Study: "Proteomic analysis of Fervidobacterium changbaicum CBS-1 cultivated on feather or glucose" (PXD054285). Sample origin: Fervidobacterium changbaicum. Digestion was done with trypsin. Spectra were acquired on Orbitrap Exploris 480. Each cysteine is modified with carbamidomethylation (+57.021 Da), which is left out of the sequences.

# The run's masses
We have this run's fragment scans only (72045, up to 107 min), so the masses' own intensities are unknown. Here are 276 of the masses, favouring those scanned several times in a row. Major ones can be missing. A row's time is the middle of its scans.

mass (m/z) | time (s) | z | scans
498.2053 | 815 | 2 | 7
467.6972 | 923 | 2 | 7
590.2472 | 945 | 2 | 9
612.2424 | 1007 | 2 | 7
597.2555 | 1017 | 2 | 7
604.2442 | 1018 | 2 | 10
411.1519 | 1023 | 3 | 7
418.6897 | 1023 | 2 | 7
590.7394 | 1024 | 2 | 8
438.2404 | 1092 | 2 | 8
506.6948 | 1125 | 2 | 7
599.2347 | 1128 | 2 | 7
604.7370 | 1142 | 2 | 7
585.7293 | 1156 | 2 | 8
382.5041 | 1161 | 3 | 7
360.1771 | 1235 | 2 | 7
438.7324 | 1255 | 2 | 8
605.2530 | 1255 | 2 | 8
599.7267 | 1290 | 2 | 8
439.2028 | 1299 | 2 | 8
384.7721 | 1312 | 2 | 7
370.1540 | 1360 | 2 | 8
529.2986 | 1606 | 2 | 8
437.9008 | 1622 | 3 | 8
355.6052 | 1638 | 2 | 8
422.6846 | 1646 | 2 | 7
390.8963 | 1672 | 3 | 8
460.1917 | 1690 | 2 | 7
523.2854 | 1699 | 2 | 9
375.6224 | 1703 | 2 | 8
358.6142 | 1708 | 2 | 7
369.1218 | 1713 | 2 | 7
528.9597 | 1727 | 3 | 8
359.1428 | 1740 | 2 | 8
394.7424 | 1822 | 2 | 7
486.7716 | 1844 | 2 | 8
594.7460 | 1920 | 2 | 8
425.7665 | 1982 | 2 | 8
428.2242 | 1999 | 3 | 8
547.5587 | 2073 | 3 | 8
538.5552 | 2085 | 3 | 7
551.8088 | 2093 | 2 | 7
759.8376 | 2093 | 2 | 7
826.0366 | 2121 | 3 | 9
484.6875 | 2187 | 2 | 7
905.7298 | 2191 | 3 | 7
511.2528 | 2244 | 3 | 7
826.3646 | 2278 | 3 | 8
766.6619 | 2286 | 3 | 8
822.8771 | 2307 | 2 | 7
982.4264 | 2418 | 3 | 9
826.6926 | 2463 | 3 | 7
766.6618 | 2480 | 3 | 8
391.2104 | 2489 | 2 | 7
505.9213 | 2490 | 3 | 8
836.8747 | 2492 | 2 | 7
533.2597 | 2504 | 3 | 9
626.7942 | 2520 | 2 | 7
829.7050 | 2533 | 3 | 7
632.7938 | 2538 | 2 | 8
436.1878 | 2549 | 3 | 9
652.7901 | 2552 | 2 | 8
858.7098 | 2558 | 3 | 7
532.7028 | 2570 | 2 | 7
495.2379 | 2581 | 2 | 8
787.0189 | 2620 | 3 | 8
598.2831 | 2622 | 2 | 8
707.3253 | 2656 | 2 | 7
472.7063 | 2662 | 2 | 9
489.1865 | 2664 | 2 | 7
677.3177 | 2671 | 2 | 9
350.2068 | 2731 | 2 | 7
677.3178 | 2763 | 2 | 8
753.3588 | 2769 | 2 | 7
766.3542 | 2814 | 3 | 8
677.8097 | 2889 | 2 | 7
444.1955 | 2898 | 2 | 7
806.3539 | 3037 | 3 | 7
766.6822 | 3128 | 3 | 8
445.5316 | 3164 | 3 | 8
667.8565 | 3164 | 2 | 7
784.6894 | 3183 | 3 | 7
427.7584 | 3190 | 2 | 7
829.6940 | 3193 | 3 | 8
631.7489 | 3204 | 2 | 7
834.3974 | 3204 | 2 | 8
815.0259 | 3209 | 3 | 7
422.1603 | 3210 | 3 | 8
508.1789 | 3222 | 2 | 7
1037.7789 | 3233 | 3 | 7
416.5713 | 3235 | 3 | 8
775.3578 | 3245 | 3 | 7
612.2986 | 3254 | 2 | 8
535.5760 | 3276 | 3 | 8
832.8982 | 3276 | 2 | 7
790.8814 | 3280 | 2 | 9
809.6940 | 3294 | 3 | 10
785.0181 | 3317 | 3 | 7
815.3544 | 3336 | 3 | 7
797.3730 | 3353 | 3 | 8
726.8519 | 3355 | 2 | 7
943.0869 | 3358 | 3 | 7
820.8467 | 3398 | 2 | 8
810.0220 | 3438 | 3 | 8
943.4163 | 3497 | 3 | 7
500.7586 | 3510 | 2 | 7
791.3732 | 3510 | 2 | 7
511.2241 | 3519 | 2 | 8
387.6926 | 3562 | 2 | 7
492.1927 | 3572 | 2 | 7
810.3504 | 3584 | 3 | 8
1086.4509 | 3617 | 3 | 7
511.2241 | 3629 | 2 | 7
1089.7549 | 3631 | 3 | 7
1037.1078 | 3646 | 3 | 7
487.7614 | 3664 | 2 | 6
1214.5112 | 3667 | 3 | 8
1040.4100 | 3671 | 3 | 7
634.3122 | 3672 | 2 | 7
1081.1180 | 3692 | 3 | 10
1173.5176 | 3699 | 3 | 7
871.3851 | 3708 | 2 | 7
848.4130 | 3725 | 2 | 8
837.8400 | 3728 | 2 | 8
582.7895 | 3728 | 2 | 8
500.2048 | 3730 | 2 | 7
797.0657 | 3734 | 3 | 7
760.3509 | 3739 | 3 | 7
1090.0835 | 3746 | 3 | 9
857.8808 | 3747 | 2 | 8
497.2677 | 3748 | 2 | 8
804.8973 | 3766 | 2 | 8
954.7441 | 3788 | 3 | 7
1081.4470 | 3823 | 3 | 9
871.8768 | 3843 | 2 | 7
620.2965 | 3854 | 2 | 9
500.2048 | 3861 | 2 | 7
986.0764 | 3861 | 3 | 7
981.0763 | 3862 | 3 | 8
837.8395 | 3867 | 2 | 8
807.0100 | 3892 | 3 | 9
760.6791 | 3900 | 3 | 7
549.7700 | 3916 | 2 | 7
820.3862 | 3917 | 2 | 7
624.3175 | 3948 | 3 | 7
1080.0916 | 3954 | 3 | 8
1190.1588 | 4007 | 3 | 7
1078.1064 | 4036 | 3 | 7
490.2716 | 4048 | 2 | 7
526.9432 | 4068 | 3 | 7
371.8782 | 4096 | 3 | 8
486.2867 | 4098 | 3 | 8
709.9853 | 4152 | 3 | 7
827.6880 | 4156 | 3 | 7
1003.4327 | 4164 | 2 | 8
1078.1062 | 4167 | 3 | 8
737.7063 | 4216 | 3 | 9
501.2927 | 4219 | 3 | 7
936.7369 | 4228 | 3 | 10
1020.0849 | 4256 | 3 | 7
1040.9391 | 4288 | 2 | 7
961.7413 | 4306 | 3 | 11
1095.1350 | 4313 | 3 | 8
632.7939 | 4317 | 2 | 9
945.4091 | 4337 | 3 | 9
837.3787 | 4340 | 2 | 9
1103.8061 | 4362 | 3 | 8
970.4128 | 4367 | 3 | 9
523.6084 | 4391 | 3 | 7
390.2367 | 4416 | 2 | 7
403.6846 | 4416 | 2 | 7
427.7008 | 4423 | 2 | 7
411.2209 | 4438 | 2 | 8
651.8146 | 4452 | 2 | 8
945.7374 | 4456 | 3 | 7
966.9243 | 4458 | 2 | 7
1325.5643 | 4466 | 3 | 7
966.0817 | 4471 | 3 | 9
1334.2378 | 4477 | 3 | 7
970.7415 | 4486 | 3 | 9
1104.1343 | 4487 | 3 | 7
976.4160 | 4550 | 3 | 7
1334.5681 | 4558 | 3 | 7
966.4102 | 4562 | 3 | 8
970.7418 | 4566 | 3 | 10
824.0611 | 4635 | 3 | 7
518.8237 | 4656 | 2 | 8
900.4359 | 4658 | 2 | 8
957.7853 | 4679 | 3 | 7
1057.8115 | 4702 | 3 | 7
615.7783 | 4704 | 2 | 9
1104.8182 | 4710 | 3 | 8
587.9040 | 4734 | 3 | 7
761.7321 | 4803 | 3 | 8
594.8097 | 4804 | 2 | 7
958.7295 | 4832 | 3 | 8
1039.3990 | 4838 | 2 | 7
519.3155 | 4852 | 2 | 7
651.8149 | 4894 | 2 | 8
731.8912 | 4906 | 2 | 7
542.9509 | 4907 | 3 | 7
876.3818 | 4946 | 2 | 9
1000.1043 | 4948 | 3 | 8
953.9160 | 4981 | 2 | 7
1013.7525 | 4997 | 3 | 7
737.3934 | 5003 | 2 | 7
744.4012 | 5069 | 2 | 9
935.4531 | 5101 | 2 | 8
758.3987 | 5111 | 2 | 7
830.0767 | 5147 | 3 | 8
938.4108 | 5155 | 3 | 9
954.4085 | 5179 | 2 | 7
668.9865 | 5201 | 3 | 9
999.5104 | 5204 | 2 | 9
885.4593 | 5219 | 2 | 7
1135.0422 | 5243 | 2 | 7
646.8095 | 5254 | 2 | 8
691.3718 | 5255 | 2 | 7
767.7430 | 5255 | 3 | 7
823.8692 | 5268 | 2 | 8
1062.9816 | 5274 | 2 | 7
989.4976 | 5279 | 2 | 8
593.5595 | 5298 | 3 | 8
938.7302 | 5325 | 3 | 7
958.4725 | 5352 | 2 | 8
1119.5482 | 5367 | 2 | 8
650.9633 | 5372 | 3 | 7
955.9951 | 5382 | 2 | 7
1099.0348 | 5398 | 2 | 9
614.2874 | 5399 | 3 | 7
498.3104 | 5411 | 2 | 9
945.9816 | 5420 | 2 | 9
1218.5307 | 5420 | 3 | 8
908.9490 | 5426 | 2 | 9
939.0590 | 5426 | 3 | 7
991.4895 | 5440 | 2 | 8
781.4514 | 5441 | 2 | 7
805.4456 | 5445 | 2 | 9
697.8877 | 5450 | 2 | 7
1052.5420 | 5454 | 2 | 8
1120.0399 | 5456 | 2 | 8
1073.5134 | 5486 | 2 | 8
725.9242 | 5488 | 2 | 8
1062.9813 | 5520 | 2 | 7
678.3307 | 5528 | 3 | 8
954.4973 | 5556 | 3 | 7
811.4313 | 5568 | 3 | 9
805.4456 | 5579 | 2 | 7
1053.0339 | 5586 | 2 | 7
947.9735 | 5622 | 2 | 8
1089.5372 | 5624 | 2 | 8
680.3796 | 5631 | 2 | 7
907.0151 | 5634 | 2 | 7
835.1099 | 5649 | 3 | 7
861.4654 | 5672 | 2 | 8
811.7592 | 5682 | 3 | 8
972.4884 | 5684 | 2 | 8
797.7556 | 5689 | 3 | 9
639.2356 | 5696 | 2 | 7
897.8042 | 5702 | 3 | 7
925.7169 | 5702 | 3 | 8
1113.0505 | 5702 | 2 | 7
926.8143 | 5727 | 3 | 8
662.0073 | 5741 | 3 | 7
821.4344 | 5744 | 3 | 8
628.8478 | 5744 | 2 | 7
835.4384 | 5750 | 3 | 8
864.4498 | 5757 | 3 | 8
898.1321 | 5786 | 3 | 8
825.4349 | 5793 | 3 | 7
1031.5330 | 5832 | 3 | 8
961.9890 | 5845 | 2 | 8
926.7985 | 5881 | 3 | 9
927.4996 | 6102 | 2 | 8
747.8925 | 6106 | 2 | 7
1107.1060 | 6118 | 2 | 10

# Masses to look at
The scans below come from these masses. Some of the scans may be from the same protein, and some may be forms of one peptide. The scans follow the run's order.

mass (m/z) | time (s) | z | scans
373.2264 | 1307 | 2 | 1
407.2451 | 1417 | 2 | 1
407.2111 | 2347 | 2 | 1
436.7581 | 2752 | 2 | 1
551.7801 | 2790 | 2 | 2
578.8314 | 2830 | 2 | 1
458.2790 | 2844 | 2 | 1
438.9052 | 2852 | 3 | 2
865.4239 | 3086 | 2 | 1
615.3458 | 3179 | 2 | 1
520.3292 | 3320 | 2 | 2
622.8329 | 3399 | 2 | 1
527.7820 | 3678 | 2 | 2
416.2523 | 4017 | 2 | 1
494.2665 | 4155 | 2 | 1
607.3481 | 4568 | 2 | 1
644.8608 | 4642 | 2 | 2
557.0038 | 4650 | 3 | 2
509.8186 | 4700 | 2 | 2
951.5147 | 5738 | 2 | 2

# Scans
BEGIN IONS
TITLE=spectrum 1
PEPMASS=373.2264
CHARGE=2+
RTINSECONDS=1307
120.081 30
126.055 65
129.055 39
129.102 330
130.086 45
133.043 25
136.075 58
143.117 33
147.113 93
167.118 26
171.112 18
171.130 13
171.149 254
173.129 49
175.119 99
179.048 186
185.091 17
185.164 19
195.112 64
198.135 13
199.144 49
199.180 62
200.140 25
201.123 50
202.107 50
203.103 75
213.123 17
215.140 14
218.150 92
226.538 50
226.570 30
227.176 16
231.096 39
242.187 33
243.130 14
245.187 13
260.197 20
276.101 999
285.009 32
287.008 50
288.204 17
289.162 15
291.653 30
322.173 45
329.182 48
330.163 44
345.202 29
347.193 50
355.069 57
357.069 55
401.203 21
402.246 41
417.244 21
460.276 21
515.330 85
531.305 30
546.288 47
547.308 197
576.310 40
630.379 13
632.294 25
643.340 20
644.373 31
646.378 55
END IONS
Ranking:
  VVSIEAK (0.99)
Peaks accounted for:
- 129.102: y1-H2O
- 171.149: a2
- 547.308: y5
- 147.113: y1
- 218.150: y2
- 646.378: y6
- 347.193: y3
- 201.123: y2-NH3
- 199.144: b2
- 329.182: y3-H2O
- 130.086: y1-NH3
- 330.163: y3-NH3
- 200.140: y2-H2O
- 460.276: y4
- 401.203: int SIEA

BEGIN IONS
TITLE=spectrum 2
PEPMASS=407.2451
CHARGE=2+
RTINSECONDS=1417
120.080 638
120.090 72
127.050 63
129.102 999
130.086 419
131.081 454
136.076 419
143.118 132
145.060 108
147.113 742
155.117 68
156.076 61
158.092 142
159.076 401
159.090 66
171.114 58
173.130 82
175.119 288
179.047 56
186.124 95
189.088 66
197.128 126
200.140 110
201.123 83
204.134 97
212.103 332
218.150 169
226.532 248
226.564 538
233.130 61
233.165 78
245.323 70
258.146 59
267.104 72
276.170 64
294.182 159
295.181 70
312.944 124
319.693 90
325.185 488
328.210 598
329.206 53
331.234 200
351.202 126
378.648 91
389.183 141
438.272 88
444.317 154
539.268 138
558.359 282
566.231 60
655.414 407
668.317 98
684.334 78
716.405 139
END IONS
Ranking:
  ASPNIIAK (0.99)
Peaks accounted for:
- 129.102: y1-H2O
- 147.113: y1
- 328.210: y6(2+)
- 325.185: int PNI
- 131.081: a2
- 130.086: y1-NH3
- 655.414: y6
- 159.076: b2
- 558.359: y5
- 331.234: y3
- 218.150: y2
- 444.317: y4
- 200.140: y2-H2O
- 319.693: y6-NH3(2+)
- 438.272: int PNII
- 201.123: y2-NH3

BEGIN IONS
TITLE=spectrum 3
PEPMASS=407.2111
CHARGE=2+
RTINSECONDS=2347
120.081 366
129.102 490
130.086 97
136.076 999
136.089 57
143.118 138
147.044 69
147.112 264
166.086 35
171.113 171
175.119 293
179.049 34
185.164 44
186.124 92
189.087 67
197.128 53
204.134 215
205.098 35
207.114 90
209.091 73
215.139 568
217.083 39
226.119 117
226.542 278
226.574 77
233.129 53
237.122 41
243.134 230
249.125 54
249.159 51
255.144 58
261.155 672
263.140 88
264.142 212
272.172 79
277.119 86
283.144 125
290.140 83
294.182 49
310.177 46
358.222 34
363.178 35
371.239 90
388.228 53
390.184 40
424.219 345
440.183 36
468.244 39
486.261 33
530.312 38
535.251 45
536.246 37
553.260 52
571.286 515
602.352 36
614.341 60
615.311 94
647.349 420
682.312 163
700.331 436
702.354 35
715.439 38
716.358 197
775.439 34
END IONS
Ranking:
  IEFYGGK (0.99)
Peaks accounted for:
- 136.076: immonium Y
- 261.155: y3
- 215.139: a2
- 571.286: y5
- 129.102: y1-H2O
- 700.331: y6
- 120.081: immonium F
- 424.219: y4
- 147.112: y1
- 243.134: b2
- 204.134: y2
- 130.086: y1-NH3
- 186.124: y2-H2O
- 277.119: int EF
- 249.125: int EF-CO
- 553.260: b4
- 535.251: b4-H2O
- 440.183: int EFY

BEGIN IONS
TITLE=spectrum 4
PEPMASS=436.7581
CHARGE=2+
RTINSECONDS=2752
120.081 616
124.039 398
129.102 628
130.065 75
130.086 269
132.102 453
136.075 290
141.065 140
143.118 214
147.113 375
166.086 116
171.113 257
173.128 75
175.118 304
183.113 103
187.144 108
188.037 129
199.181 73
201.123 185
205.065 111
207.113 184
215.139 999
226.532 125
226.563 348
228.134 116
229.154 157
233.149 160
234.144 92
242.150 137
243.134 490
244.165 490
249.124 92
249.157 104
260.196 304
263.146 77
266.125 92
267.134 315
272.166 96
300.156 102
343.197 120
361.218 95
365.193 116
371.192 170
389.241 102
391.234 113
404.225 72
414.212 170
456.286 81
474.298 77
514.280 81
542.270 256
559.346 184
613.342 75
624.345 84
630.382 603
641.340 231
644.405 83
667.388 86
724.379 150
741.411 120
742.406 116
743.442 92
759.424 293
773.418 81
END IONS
Ranking:
  LEAGIELK (0.99)
Peaks accounted for:
- 215.139: a2
- 129.102: y1-H2O
- 630.382: y6
- 243.134: b2
- 147.113: y1
- 260.196: y2
- 759.424: y7
- 130.086: y1-NH3
- 559.346: y5
- 371.192: b4
- 242.150: int AGI
- 343.197: a4
- 741.411: y7-H2O
- 300.156: int GIE
- 389.241: y3

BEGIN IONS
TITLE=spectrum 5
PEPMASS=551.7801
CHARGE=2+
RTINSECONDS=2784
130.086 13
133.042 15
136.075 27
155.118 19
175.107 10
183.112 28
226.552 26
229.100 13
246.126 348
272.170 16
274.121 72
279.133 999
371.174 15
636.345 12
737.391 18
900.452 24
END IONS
Ranking:
  TTYTFNVTR (0.90)
Peaks accounted for:
- 136.075: immonium Y
- 900.452: y7
- 737.391: y6
- 636.345: y5
- 175.107: a2

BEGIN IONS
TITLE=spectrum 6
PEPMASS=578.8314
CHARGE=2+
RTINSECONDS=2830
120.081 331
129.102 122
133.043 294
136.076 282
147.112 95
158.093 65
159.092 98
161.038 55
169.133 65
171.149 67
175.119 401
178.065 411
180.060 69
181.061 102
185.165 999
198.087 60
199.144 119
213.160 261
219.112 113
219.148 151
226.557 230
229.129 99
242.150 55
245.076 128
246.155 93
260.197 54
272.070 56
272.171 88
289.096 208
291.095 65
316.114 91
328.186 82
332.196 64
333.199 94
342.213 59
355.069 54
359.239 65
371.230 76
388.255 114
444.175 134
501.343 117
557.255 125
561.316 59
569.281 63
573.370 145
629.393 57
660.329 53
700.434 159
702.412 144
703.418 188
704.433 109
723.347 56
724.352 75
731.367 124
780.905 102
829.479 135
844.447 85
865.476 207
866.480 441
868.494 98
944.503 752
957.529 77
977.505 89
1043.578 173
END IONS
Ranking:
  IVDEAQIQIK (0.99)
Peaks accounted for:
- 185.165: a2
- 944.503: y8
- 213.160: b2
- 1043.578: y9
- 700.434: y6
- 829.479: y7
- 444.175: int DEAQ
- 129.102: y1-H2O
- 501.343: y4
- 388.255: y3
- 147.112: y1
- 316.114: int DEA
- 328.186: b3
- 371.230: y3-NH3
- 629.393: y5
- 260.197: y2

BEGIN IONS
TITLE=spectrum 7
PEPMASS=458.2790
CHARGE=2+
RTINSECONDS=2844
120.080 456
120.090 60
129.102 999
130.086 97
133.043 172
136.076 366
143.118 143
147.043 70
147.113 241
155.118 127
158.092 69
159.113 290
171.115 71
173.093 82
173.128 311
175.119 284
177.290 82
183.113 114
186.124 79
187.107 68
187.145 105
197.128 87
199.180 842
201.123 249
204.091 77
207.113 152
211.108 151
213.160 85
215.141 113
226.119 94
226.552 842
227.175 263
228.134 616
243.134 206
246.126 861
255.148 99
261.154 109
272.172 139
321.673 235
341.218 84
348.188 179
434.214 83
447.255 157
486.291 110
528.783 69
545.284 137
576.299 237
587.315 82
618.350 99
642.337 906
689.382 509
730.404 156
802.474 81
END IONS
Ranking:
  LLIEVSNK (0.99)
Peaks accounted for:
- 129.102: y1-H2O
- 199.180: a2
- 689.382: y6
- 227.175: b2
- 147.113: y1
- 576.299: y5
- 348.188: y3
- 447.255: y4
- 261.154: y2
- 130.086: y1-NH3
- 802.474: y7

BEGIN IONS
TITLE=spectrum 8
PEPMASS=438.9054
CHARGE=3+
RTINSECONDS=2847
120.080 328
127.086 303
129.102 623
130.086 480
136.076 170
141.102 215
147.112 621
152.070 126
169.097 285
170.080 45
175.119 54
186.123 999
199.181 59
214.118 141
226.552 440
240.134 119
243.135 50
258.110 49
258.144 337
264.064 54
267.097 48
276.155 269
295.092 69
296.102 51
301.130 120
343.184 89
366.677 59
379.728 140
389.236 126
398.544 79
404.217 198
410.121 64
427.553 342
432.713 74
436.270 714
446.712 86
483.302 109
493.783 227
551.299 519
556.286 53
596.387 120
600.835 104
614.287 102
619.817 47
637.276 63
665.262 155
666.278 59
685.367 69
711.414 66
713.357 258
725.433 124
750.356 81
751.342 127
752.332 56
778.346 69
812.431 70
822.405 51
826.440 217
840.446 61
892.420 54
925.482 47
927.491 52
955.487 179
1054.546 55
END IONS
Ranking:
  NVDDIRNVIEK (0.99)
Peaks accounted for:
- 186.123: a2
- 436.270: y7(2+)
- 129.102: y1-H2O
- 147.112: y1
- 551.299: y9(2+)
- 130.086: y1-NH3
- 258.144: y2-H2O
- 276.155: y2
- 713.357: b6
- 493.783: y8(2+)
- 214.118: b2
- 379.728: y6(2+)
- 389.236: y3
- 483.302: int IRNV
- 600.835: y10(2+)
- 243.135: int IE

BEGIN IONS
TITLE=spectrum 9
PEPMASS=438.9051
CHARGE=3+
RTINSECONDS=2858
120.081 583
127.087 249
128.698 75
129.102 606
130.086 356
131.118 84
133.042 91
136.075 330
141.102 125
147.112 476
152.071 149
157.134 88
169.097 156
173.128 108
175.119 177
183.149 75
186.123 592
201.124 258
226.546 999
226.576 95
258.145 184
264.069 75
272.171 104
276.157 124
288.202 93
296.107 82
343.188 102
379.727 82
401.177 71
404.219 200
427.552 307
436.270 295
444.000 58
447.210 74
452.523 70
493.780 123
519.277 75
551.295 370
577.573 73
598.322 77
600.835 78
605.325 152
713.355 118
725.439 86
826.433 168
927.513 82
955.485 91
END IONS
The same precursor as scan 8 and at about the same time. Recurring here: that scan's b6, y1, y2, y6(2+), y7(2+), y8(2+), y9(2+) and y10(2+).
Ranking:
  NVDDIRNVIEK (0.99)
Peaks accounted for:
- 129.102: y1-H2O
- 186.123: a2
- 147.112: y1
- 551.295: y9(2+)
- 130.086: y1-NH3
- 436.270: y7(2+)
- 258.145: y2-H2O
- 276.157: y2
- 493.780: y8(2+)
- 713.355: b6
- 379.727: y6(2+)
- 600.835: y10(2+)

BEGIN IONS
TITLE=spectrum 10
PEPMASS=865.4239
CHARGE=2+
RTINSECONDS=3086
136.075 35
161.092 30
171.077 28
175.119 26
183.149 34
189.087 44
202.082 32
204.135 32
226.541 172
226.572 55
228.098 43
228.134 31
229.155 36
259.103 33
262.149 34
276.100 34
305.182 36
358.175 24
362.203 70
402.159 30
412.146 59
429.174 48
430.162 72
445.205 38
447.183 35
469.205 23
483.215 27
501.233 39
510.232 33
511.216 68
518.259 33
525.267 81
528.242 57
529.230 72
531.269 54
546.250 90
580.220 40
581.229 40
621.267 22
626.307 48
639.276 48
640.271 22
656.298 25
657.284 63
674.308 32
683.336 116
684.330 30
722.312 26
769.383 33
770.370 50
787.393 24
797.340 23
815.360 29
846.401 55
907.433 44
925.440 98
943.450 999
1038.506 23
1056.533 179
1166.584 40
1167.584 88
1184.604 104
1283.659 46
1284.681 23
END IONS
Ranking:
  TSGSNVQIPYGTYGTGK (0.99)
Peaks accounted for:
- 943.450: y9
- 1056.533: y10
- 683.336: y7
- 1184.604: y11
- 925.440: y9-H2O
- 546.250: b6
- 525.267: y5
- 529.230: b6-NH3
- 430.162: b5-NH3
- 362.203: y4
- 657.284: b7-NH3
- 528.242: b6-H2O
- 846.401: y8
- 770.370: b8-NH3
- 429.174: b5-H2O
- 639.276: int PYGTYG
- 626.307: y6
- 1283.659: y12
- 189.087: b2
- 228.098: b3-H2O
- 1166.584: y11-H2O
- 305.182: y3
- 447.183: b5
- 136.075: immonium Y
- 769.383: b8-H2O
- 518.259: a6
- 259.103: int GSN
- 674.308: b7
- 204.135: y2
- 202.082: int SN
- 228.134: int VQ
- 161.092: a2
- 171.077: b2-H2O
- 656.298: b7-H2O
- 787.393: b8

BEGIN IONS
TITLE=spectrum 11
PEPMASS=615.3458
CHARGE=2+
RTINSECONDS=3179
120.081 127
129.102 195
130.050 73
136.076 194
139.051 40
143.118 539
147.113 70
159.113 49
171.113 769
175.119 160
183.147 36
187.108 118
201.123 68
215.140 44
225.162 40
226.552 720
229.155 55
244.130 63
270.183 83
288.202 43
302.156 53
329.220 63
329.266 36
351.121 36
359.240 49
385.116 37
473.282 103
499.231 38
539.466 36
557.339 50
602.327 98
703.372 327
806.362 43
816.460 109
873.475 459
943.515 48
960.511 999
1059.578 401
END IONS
Ranking:
  AVVSGLTENALR (0.99)
Peaks accounted for:
- 960.511: y9
- 171.113: b2
- 143.118: a2
- 873.475: y8
- 1059.578: y10
- 703.372: y6
- 175.119: y1
- 187.108: int VS
- 816.460: y7
- 473.282: y4
- 602.327: y5
- 270.183: b3
- 244.130: int VSG
- 159.113: int VS-CO
- 359.240: y3
- 215.140: int LT
- 288.202: y2

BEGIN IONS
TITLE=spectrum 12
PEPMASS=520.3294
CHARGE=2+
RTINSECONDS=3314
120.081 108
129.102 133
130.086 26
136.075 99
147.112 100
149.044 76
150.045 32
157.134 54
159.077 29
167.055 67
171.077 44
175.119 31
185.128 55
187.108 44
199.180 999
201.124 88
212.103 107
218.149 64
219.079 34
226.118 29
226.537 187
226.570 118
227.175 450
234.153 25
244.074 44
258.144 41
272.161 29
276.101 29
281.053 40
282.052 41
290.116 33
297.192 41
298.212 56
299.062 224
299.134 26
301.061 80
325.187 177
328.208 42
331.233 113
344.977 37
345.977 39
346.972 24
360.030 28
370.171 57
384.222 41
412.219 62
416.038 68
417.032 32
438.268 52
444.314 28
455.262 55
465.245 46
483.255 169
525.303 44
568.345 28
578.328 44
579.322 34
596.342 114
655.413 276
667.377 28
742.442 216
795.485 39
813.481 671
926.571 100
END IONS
Relative to scan 2, this peptide measures about 226.17 Da heavier. Recurring here: scan 2's y1, y2, y3, y4, y6 and y6(2+).
Ranking:
  LLASPNIIAK (0.99)
Peaks accounted for:
- 199.180: a2
- 813.481: y8
- 227.175: b2
- 655.413: y6
- 742.442: y7
- 325.187: int PNI
- 129.102: y1-H2O
- 596.342: b6
- 331.233: y3
- 212.103: int PN
- 926.571: y9
- 147.112: y1
- 201.124: y2-NH3
- 218.149: y2
- 412.219: int SPNI
- 370.171: int ASPN
- 298.212: b3
- 185.128: int LA
- 157.134: int LA-CO
- 438.268: int PNII
- 578.328: b6-H2O
- 328.208: y6(2+)
- 272.161: int LAS
- 159.077: int AS
- 568.345: a6
- 444.314: y4
- 299.134: int SPN
- 130.086: y1-NH3

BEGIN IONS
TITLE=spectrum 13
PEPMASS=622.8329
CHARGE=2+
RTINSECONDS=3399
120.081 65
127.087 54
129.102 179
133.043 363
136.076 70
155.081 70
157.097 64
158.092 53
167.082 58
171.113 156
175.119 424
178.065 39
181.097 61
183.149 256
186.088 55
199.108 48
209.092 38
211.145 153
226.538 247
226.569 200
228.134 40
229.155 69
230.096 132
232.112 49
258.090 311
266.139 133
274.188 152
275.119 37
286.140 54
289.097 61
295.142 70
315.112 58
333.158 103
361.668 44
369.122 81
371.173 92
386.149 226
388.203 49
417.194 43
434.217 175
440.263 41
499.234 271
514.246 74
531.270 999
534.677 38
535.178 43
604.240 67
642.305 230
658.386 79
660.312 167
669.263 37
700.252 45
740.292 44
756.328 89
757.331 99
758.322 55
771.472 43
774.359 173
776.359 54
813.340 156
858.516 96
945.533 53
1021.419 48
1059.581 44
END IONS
Ranking:
  ANNSSIEQILR (0.90)
Peaks accounted for:
- 175.119: y1
- 858.516: y7
- 658.386: y5
- 186.088: b2
- 945.533: y8
- 158.092: a2
- 1059.581: y9
- 771.472: y6

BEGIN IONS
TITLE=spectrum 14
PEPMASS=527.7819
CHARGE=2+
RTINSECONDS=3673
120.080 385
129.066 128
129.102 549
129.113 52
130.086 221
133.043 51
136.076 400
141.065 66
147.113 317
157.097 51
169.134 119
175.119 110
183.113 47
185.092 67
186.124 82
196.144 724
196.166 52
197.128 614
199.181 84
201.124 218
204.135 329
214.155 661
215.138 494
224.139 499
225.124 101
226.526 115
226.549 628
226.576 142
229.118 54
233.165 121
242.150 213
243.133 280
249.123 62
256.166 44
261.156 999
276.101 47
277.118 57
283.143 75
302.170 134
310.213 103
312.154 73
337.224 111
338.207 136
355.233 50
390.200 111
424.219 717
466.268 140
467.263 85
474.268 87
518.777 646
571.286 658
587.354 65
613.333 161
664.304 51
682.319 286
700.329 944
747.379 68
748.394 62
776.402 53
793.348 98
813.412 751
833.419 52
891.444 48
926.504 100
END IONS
Relative to scan 3, this peptide measures about 241.14 Da heavier. Recurring here: that scan's y1, y2, y3, y4, y5 and y6.
Ranking:
  QLIEFYGGK (0.99)
Peaks accounted for:
- 261.156: y3
- 700.329: y6
- 813.412: y7
- 424.219: y4
- 214.155: a2
- 571.286: y5
- 518.777: precursor-H2O(2+)
- 129.102: y1-H2O
- 224.139: b2-H2O
- 215.138: int IE-CO
- 136.076: immonium Y
- 120.080: immonium F
- 204.135: y2
- 147.113: y1
- 682.319: y6-H2O
- 243.133: int IE
- 130.086: y1-NH3
- 242.150: b2
- 613.333: b5-H2O
- 466.268: b4-H2O
- 338.207: b3-NH3
- 337.224: b3-H2O
- 390.200: int IEF
- 225.124: b2-NH3
- 926.504: y8
- 186.124: y2-H2O
- 249.123: int EF-CO
- 277.118: int EF
- 776.402: b6-H2O
- 833.419: b7-H2O
- 355.233: b3

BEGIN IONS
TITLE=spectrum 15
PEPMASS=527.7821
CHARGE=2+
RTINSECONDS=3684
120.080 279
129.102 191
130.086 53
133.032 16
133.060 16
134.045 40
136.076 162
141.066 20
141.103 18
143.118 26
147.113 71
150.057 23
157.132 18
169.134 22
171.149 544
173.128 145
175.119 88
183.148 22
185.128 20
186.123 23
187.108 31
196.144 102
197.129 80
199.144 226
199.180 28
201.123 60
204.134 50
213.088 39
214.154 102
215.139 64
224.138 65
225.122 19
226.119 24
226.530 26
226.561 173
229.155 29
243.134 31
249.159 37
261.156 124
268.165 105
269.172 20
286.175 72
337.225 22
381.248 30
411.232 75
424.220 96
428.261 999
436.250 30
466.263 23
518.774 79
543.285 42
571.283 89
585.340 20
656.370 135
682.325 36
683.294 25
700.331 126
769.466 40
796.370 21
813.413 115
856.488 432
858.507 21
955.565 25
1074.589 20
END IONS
Same precursor as scan 14 and at about the same time. Shared peaks include that scan's y1, y2, y3, y4, y5, y6 and y7.
Ranking:
  QLIEFYGGK (0.99)
Peaks accounted for:
- 120.080: immonium F
- 129.102: y1-H2O
- 136.076: immonium Y
- 700.331: y6
- 261.156: y3
- 813.413: y7
- 214.154: a2
- 424.220: y4
- 571.283: y5
- 518.774: precursor-H2O(2+)
- 147.113: y1
- 224.138: b2-H2O
- 130.086: y1-NH3
- 204.134: y2
- 682.325: y6-H2O
- 187.108: y2-NH3
- 186.123: y2-H2O
- 466.263: b4-H2O
- 337.225: b3-H2O
- 225.122: b2-NH3
Likely interfering peptide: VVSILDPGVR (2+, m/z 527.82): y1 175.119, b2 199.144, b3 286.175, y4 428.261, y5 543.285, y6 656.370, y8 856.488

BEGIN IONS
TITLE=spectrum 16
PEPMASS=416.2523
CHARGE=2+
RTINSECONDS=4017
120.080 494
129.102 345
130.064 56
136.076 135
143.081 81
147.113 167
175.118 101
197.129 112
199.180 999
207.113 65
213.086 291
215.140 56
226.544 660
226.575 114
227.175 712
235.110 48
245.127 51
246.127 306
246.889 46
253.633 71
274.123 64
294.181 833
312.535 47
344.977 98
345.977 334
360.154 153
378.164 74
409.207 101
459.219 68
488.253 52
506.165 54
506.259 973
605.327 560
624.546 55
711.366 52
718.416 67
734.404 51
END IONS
Ranking:
  LLVPDFK (0.99)
Peaks accounted for:
- 199.180: a2
- 506.259: y4
- 294.181: y2
- 227.175: b2
- 605.327: y5
- 120.080: immonium F
- 129.102: y1-H2O
- 213.086: int PD
- 147.113: y1
- 360.154: int PDF
- 197.129: int VP
- 409.207: y3
- 253.633: y4(2+)
- 459.219: int VPDF
- 718.416: y6
- 488.253: y4-H2O

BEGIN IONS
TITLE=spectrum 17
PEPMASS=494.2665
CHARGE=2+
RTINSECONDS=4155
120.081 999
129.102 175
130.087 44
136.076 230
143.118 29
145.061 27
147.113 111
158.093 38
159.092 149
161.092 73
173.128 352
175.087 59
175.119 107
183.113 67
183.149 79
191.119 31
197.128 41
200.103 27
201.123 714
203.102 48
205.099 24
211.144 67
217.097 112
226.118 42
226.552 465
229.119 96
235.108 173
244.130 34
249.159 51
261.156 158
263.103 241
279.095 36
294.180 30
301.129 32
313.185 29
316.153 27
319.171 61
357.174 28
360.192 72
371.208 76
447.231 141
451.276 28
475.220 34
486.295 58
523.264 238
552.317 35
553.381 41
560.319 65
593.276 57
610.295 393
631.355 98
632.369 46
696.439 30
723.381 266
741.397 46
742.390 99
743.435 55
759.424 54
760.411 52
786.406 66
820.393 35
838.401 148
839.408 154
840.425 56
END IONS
Ranking:
  DLQALWNK (0.99)
Peaks accounted for:
- 201.123: a2
- 129.102: y1-H2O
- 261.156: y2
- 159.092: immonium W
- 447.231: y3
- 147.113: y1
- 742.390: y6-NH3
- 631.355: y5
- 229.119: b2
- 371.208: int ALW
- 560.319: y4
- 759.424: y6
- 130.087: y1-NH3
- 244.130: y2-NH3
- 313.185: int LQA
- 357.174: b3

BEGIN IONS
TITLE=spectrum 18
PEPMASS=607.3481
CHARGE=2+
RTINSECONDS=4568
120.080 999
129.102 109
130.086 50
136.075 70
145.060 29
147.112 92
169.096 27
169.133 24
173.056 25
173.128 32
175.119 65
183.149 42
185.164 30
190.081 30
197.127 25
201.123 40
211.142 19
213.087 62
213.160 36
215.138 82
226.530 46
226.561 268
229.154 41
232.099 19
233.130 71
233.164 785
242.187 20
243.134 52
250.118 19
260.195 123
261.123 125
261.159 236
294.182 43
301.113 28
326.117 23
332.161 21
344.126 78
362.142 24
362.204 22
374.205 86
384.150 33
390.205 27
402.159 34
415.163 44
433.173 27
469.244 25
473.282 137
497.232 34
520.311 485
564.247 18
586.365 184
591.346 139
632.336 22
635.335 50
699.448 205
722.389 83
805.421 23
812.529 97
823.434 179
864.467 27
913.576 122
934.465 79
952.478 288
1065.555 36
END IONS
Ranking:
  DGQTLILGGLAR (0.70)
  DGQTLIIGGLAR (0.25)
I/L variants: identical fragment masses.
Peaks accounted for, taking the likeliest candidate:
- 699.448: y7
- 586.365: y6
- 473.282: y5
- 913.576: y9
- 812.529: y8
- 175.119: y1
- 402.159: b4
- 497.232: b5-H2O
- 384.150: b4-H2O
- 145.060: a2
- 301.113: b3
- 173.056: b2
Likely interfering peptide: FLETMAPYLK (2+, m/z 606.82): y1 147.112, y2 260.195, b2 261.159, y4 520.311, y5 591.346, y6 722.389, y7 823.434, y8 952.478, y9 1065.555

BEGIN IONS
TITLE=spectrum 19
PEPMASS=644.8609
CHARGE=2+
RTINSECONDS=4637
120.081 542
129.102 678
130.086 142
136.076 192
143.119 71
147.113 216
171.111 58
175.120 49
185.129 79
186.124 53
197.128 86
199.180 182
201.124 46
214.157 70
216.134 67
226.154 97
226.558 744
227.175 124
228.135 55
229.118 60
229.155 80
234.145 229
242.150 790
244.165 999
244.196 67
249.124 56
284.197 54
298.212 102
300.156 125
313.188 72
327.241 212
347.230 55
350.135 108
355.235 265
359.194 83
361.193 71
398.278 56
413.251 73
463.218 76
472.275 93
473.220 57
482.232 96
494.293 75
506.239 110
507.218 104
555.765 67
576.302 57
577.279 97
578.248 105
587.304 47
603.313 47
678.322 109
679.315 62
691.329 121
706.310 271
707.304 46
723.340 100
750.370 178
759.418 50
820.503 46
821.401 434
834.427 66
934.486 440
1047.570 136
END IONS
Ranking:
  AGIIIAYDLDPK (0.80)
  AGLIIAYDLDPK (0.20)
I/L variants: identical fragment masses.
Peaks accounted for, taking the likeliest candidate:
- 244.165: y2
- 242.150: b3
- 129.102: y1-H2O
- 934.486: y8
- 821.401: y7
- 355.235: b4
- 147.113: y1
- 327.241: a4
- 136.076: immonium Y
- 199.180: int II-CO
- 750.370: y6
- 130.086: y1-NH3
- 1047.570: y9
- 227.175: int II
- 350.135: int AYD
- 298.212: int IIA
- 226.154: y2-H2O
- 472.275: y4
- 359.194: y3
- 185.129: int IA
- 463.218: int IAYD
- 143.119: int GI-CO
- 214.157: a3
- 229.118: int DL
- 171.111: int GI
- 284.197: int GII
- 587.304: y5
- 201.124: int DL-CO

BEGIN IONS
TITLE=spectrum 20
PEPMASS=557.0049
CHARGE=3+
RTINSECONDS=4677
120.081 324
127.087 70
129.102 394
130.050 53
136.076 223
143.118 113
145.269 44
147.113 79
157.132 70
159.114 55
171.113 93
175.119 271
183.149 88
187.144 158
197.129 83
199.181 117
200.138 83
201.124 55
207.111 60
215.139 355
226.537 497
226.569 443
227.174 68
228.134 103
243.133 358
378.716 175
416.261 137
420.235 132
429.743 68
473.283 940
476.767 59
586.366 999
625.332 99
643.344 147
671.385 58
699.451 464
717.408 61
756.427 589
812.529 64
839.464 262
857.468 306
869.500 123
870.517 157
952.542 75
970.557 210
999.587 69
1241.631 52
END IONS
Ranking:
  ITLKDGQTLILGGLAR (0.70)
  ITLKDGQTLIIGGLAR (0.25)
I/L variants: identical fragment masses.
Peaks accounted for, taking the likeliest candidate:
- 586.366: y6
- 473.283: y5
- 756.427: b7
- 699.451: y7
- 215.139: b2
- 857.468: b8
- 175.119: y1
- 839.464: b8-H2O
- 970.557: b9
- 378.716: b7(2+)
- 187.144: a2
- 416.261: y4
- 420.235: b8-H2O(2+)
- 199.181: int LI-CO
- 143.118: int LG-CO
- 228.134: int LGG
- 171.113: int LG
- 197.129: b2-H2O
- 952.542: b9-H2O
- 227.174: int LI
- 812.529: y8

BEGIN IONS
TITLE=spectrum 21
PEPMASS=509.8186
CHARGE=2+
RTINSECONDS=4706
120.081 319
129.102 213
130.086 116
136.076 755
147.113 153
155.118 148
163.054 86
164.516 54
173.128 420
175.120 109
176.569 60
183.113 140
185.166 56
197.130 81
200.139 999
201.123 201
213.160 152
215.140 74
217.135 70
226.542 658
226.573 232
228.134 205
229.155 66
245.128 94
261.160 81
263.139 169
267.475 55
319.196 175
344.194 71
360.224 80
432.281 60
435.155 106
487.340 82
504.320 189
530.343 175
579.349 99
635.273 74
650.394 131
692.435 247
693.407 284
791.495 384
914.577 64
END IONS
Ranking:
  NIVIFLTAK (0.99)
Peaks accounted for:
- 200.139: a2
- 791.495: y7
- 120.081: immonium F
- 692.435: y6
- 129.102: y1-H2O
- 228.134: b2
- 201.123: y2-NH3
- 319.196: y3
- 147.113: y1
- 130.086: y1-NH3
- 579.349: y5
- 432.281: y4

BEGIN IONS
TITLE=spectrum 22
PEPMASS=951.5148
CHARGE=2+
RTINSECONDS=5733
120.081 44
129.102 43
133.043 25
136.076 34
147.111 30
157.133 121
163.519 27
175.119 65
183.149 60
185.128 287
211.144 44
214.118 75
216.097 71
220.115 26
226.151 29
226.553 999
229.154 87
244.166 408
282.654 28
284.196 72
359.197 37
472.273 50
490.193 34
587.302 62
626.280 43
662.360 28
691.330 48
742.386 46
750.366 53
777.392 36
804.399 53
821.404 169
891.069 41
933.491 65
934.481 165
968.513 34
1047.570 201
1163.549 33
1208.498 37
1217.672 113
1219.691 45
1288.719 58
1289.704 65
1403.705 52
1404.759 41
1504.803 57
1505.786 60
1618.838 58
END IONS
Ranking:
  ALVNTDAGIIIAYDLDPK (0.70)
  ALVNTDAGLIIAYDLDPK (0.25)
I/L variants: identical fragment masses.
Peaks accounted for, taking the likeliest candidate:
- 244.166: y2
- 185.128: b2
- 1047.570: y9
- 821.404: y7
- 934.481: y8
- 157.133: a2
- 1217.672: y11
- 214.118: int VN
- 284.196: b3
- 216.097: int NT
- 587.302: y5
- 1618.838: y15
- 1288.719: y12
- 1504.803: y14
- 750.366: y6
- 472.273: y4
- 742.386: b8
- 129.102: y1-H2O
- 359.197: y3
- 136.076: immonium Y
- 147.111: y1

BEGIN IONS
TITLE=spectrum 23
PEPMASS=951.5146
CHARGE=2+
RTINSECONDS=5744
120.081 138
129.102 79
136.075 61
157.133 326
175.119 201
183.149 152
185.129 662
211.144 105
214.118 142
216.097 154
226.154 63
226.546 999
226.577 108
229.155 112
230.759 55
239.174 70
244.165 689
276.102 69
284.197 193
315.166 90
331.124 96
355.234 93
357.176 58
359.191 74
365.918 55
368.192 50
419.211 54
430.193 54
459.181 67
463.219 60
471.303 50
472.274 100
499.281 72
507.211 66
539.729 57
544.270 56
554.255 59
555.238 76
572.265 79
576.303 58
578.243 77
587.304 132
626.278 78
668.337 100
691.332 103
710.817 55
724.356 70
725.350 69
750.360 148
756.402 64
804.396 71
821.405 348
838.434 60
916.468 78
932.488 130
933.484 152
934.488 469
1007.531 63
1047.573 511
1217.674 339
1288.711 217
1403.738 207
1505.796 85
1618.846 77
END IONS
Ranking:
  ALVNTDAGIIIAYDLDPK (0.70)
  ALVNTDAGLIIAYDLDPK (0.25)
I/L variants: identical fragment masses.
Peaks accounted for, taking the likeliest candidate:
- 244.165: y2
- 185.129: b2
- 1047.573: y9
- 934.488: y8
- 821.405: y7
- 1217.674: y11
- 157.133: a2
- 1288.711: y12
- 1403.738: y13
- 284.197: b3
- 216.097: int NT
- 750.360: y6
- 214.118: int VN
- 587.304: y5
- 472.274: y4
- 331.124: int NTD
- 355.234: int AGII
- 315.166: int VNT
- 129.102: y1-H2O
- 916.468: y8-H2O
- 1618.846: y15
- 359.191: y3
- 499.281: b5
- 724.356: b8-H2O
- 725.350: b8-NH3
- 507.211: int YDLD
- 226.154: y2-H2O
- 136.075: immonium Y
- 463.219: int IAYD
- 838.434: b9-NH3
- 357.176: int DAGI
- 430.193: int VNTD

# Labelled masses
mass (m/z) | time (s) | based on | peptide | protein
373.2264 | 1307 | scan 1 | VVSIEAK | Type II/III secretion system secretin-like domain-containing protein (A0ABX5QSD1)
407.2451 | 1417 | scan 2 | ASPNIIAK | Type II/III secretion system secretin-like domain-containing protein (A0ABX5QSD1)
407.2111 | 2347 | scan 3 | IEFYGGK | Type II/III secretion system secretin-like domain-containing protein (A0ABX5QSD1)
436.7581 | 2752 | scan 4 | LEAGIELK | Type II/III secretion system secretin-like domain-containing protein (A0ABX5QSD1)
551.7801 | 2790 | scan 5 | TTYTFNVTR | Type II/III secretion system secretin-like domain-containing protein (A0ABX5QSD1)
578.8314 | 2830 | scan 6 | IVDEAQIQIK | Type II/III secretion system secretin-like domain-containing protein (A0ABX5QSD1)
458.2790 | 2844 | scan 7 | LLIEVSNK | Type II/III secretion system secretin-like domain-containing protein (A0ABX5QSD1)
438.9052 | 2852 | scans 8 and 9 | NVDDIRNVIEK | Type II/III secretion system secretin-like domain-containing protein (A0ABX5QSD1)
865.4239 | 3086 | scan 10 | TSGSNVQIPYGTYGTGK | Type II/III secretion system secretin-like domain-containing protein (A0ABX5QSD1)
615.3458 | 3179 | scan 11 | AVVSGLTENALR | Type II/III secretion system secretin-like domain-containing protein (A0ABX5QSD1)
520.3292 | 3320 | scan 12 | LLASPNIIAK | Type II/III secretion system secretin-like domain-containing protein (A0ABX5QSD1)
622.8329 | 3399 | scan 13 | ANNSSIEQILR | Type II/III secretion system secretin-like domain-containing protein (A0ABX5QSD1)
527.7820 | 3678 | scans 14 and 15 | QLIEFYGGK | Type II/III secretion system secretin-like domain-containing protein (A0ABX5QSD1)
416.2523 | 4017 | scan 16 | LLVPDFK | Type II/III secretion system secretin-like domain-containing protein (A0ABX5QSD1)
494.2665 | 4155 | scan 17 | DLQALWNK | Type II/III secretion system secretin-like domain-containing protein (A0ABX5QSD1)
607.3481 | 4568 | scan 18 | DGQTLILGGLAR (I or L uncertain) | Type II/III secretion system secretin-like domain-containing protein (A0ABX5QSD1)
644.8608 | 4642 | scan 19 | AGIIIAYDLDPK (I or L uncertain) | Type II/III secretion system secretin-like domain-containing protein (A0ABX5QSD1)
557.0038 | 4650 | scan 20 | ITLKDGQTLILGGLAR (I or L uncertain) | Type II/III secretion system secretin-like domain-containing protein (A0ABX5QSD1)
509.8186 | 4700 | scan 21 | NIVIFLTAK | Type II/III secretion system secretin-like domain-containing protein (A0ABX5QSD1)
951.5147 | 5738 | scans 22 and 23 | ALVNTDAGIIIAYDLDPK (I or L uncertain) | Type II/III secretion system secretin-like domain-containing protein (A0ABX5QSD1)

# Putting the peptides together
- Scans 1, 2, 3, 4, 5, 6, 7, 8, 9, 10, 11, 12, 13, 14, 15, 16, 17, 18, 19, 20, 21, 22 and 23: 20 peptides of Type II/III secretion system secretin-like domain-containing protein (CBS1_05885, A0ABX5QSD1). These scans cover residues 168-178, 646-657, 1023-1030, 1061-1067, 1281-1289, 1296-1333, 1339-1345, 1387-1431, 1459-1466, 1509-1524 and 1558-1566 of its 1570 residues.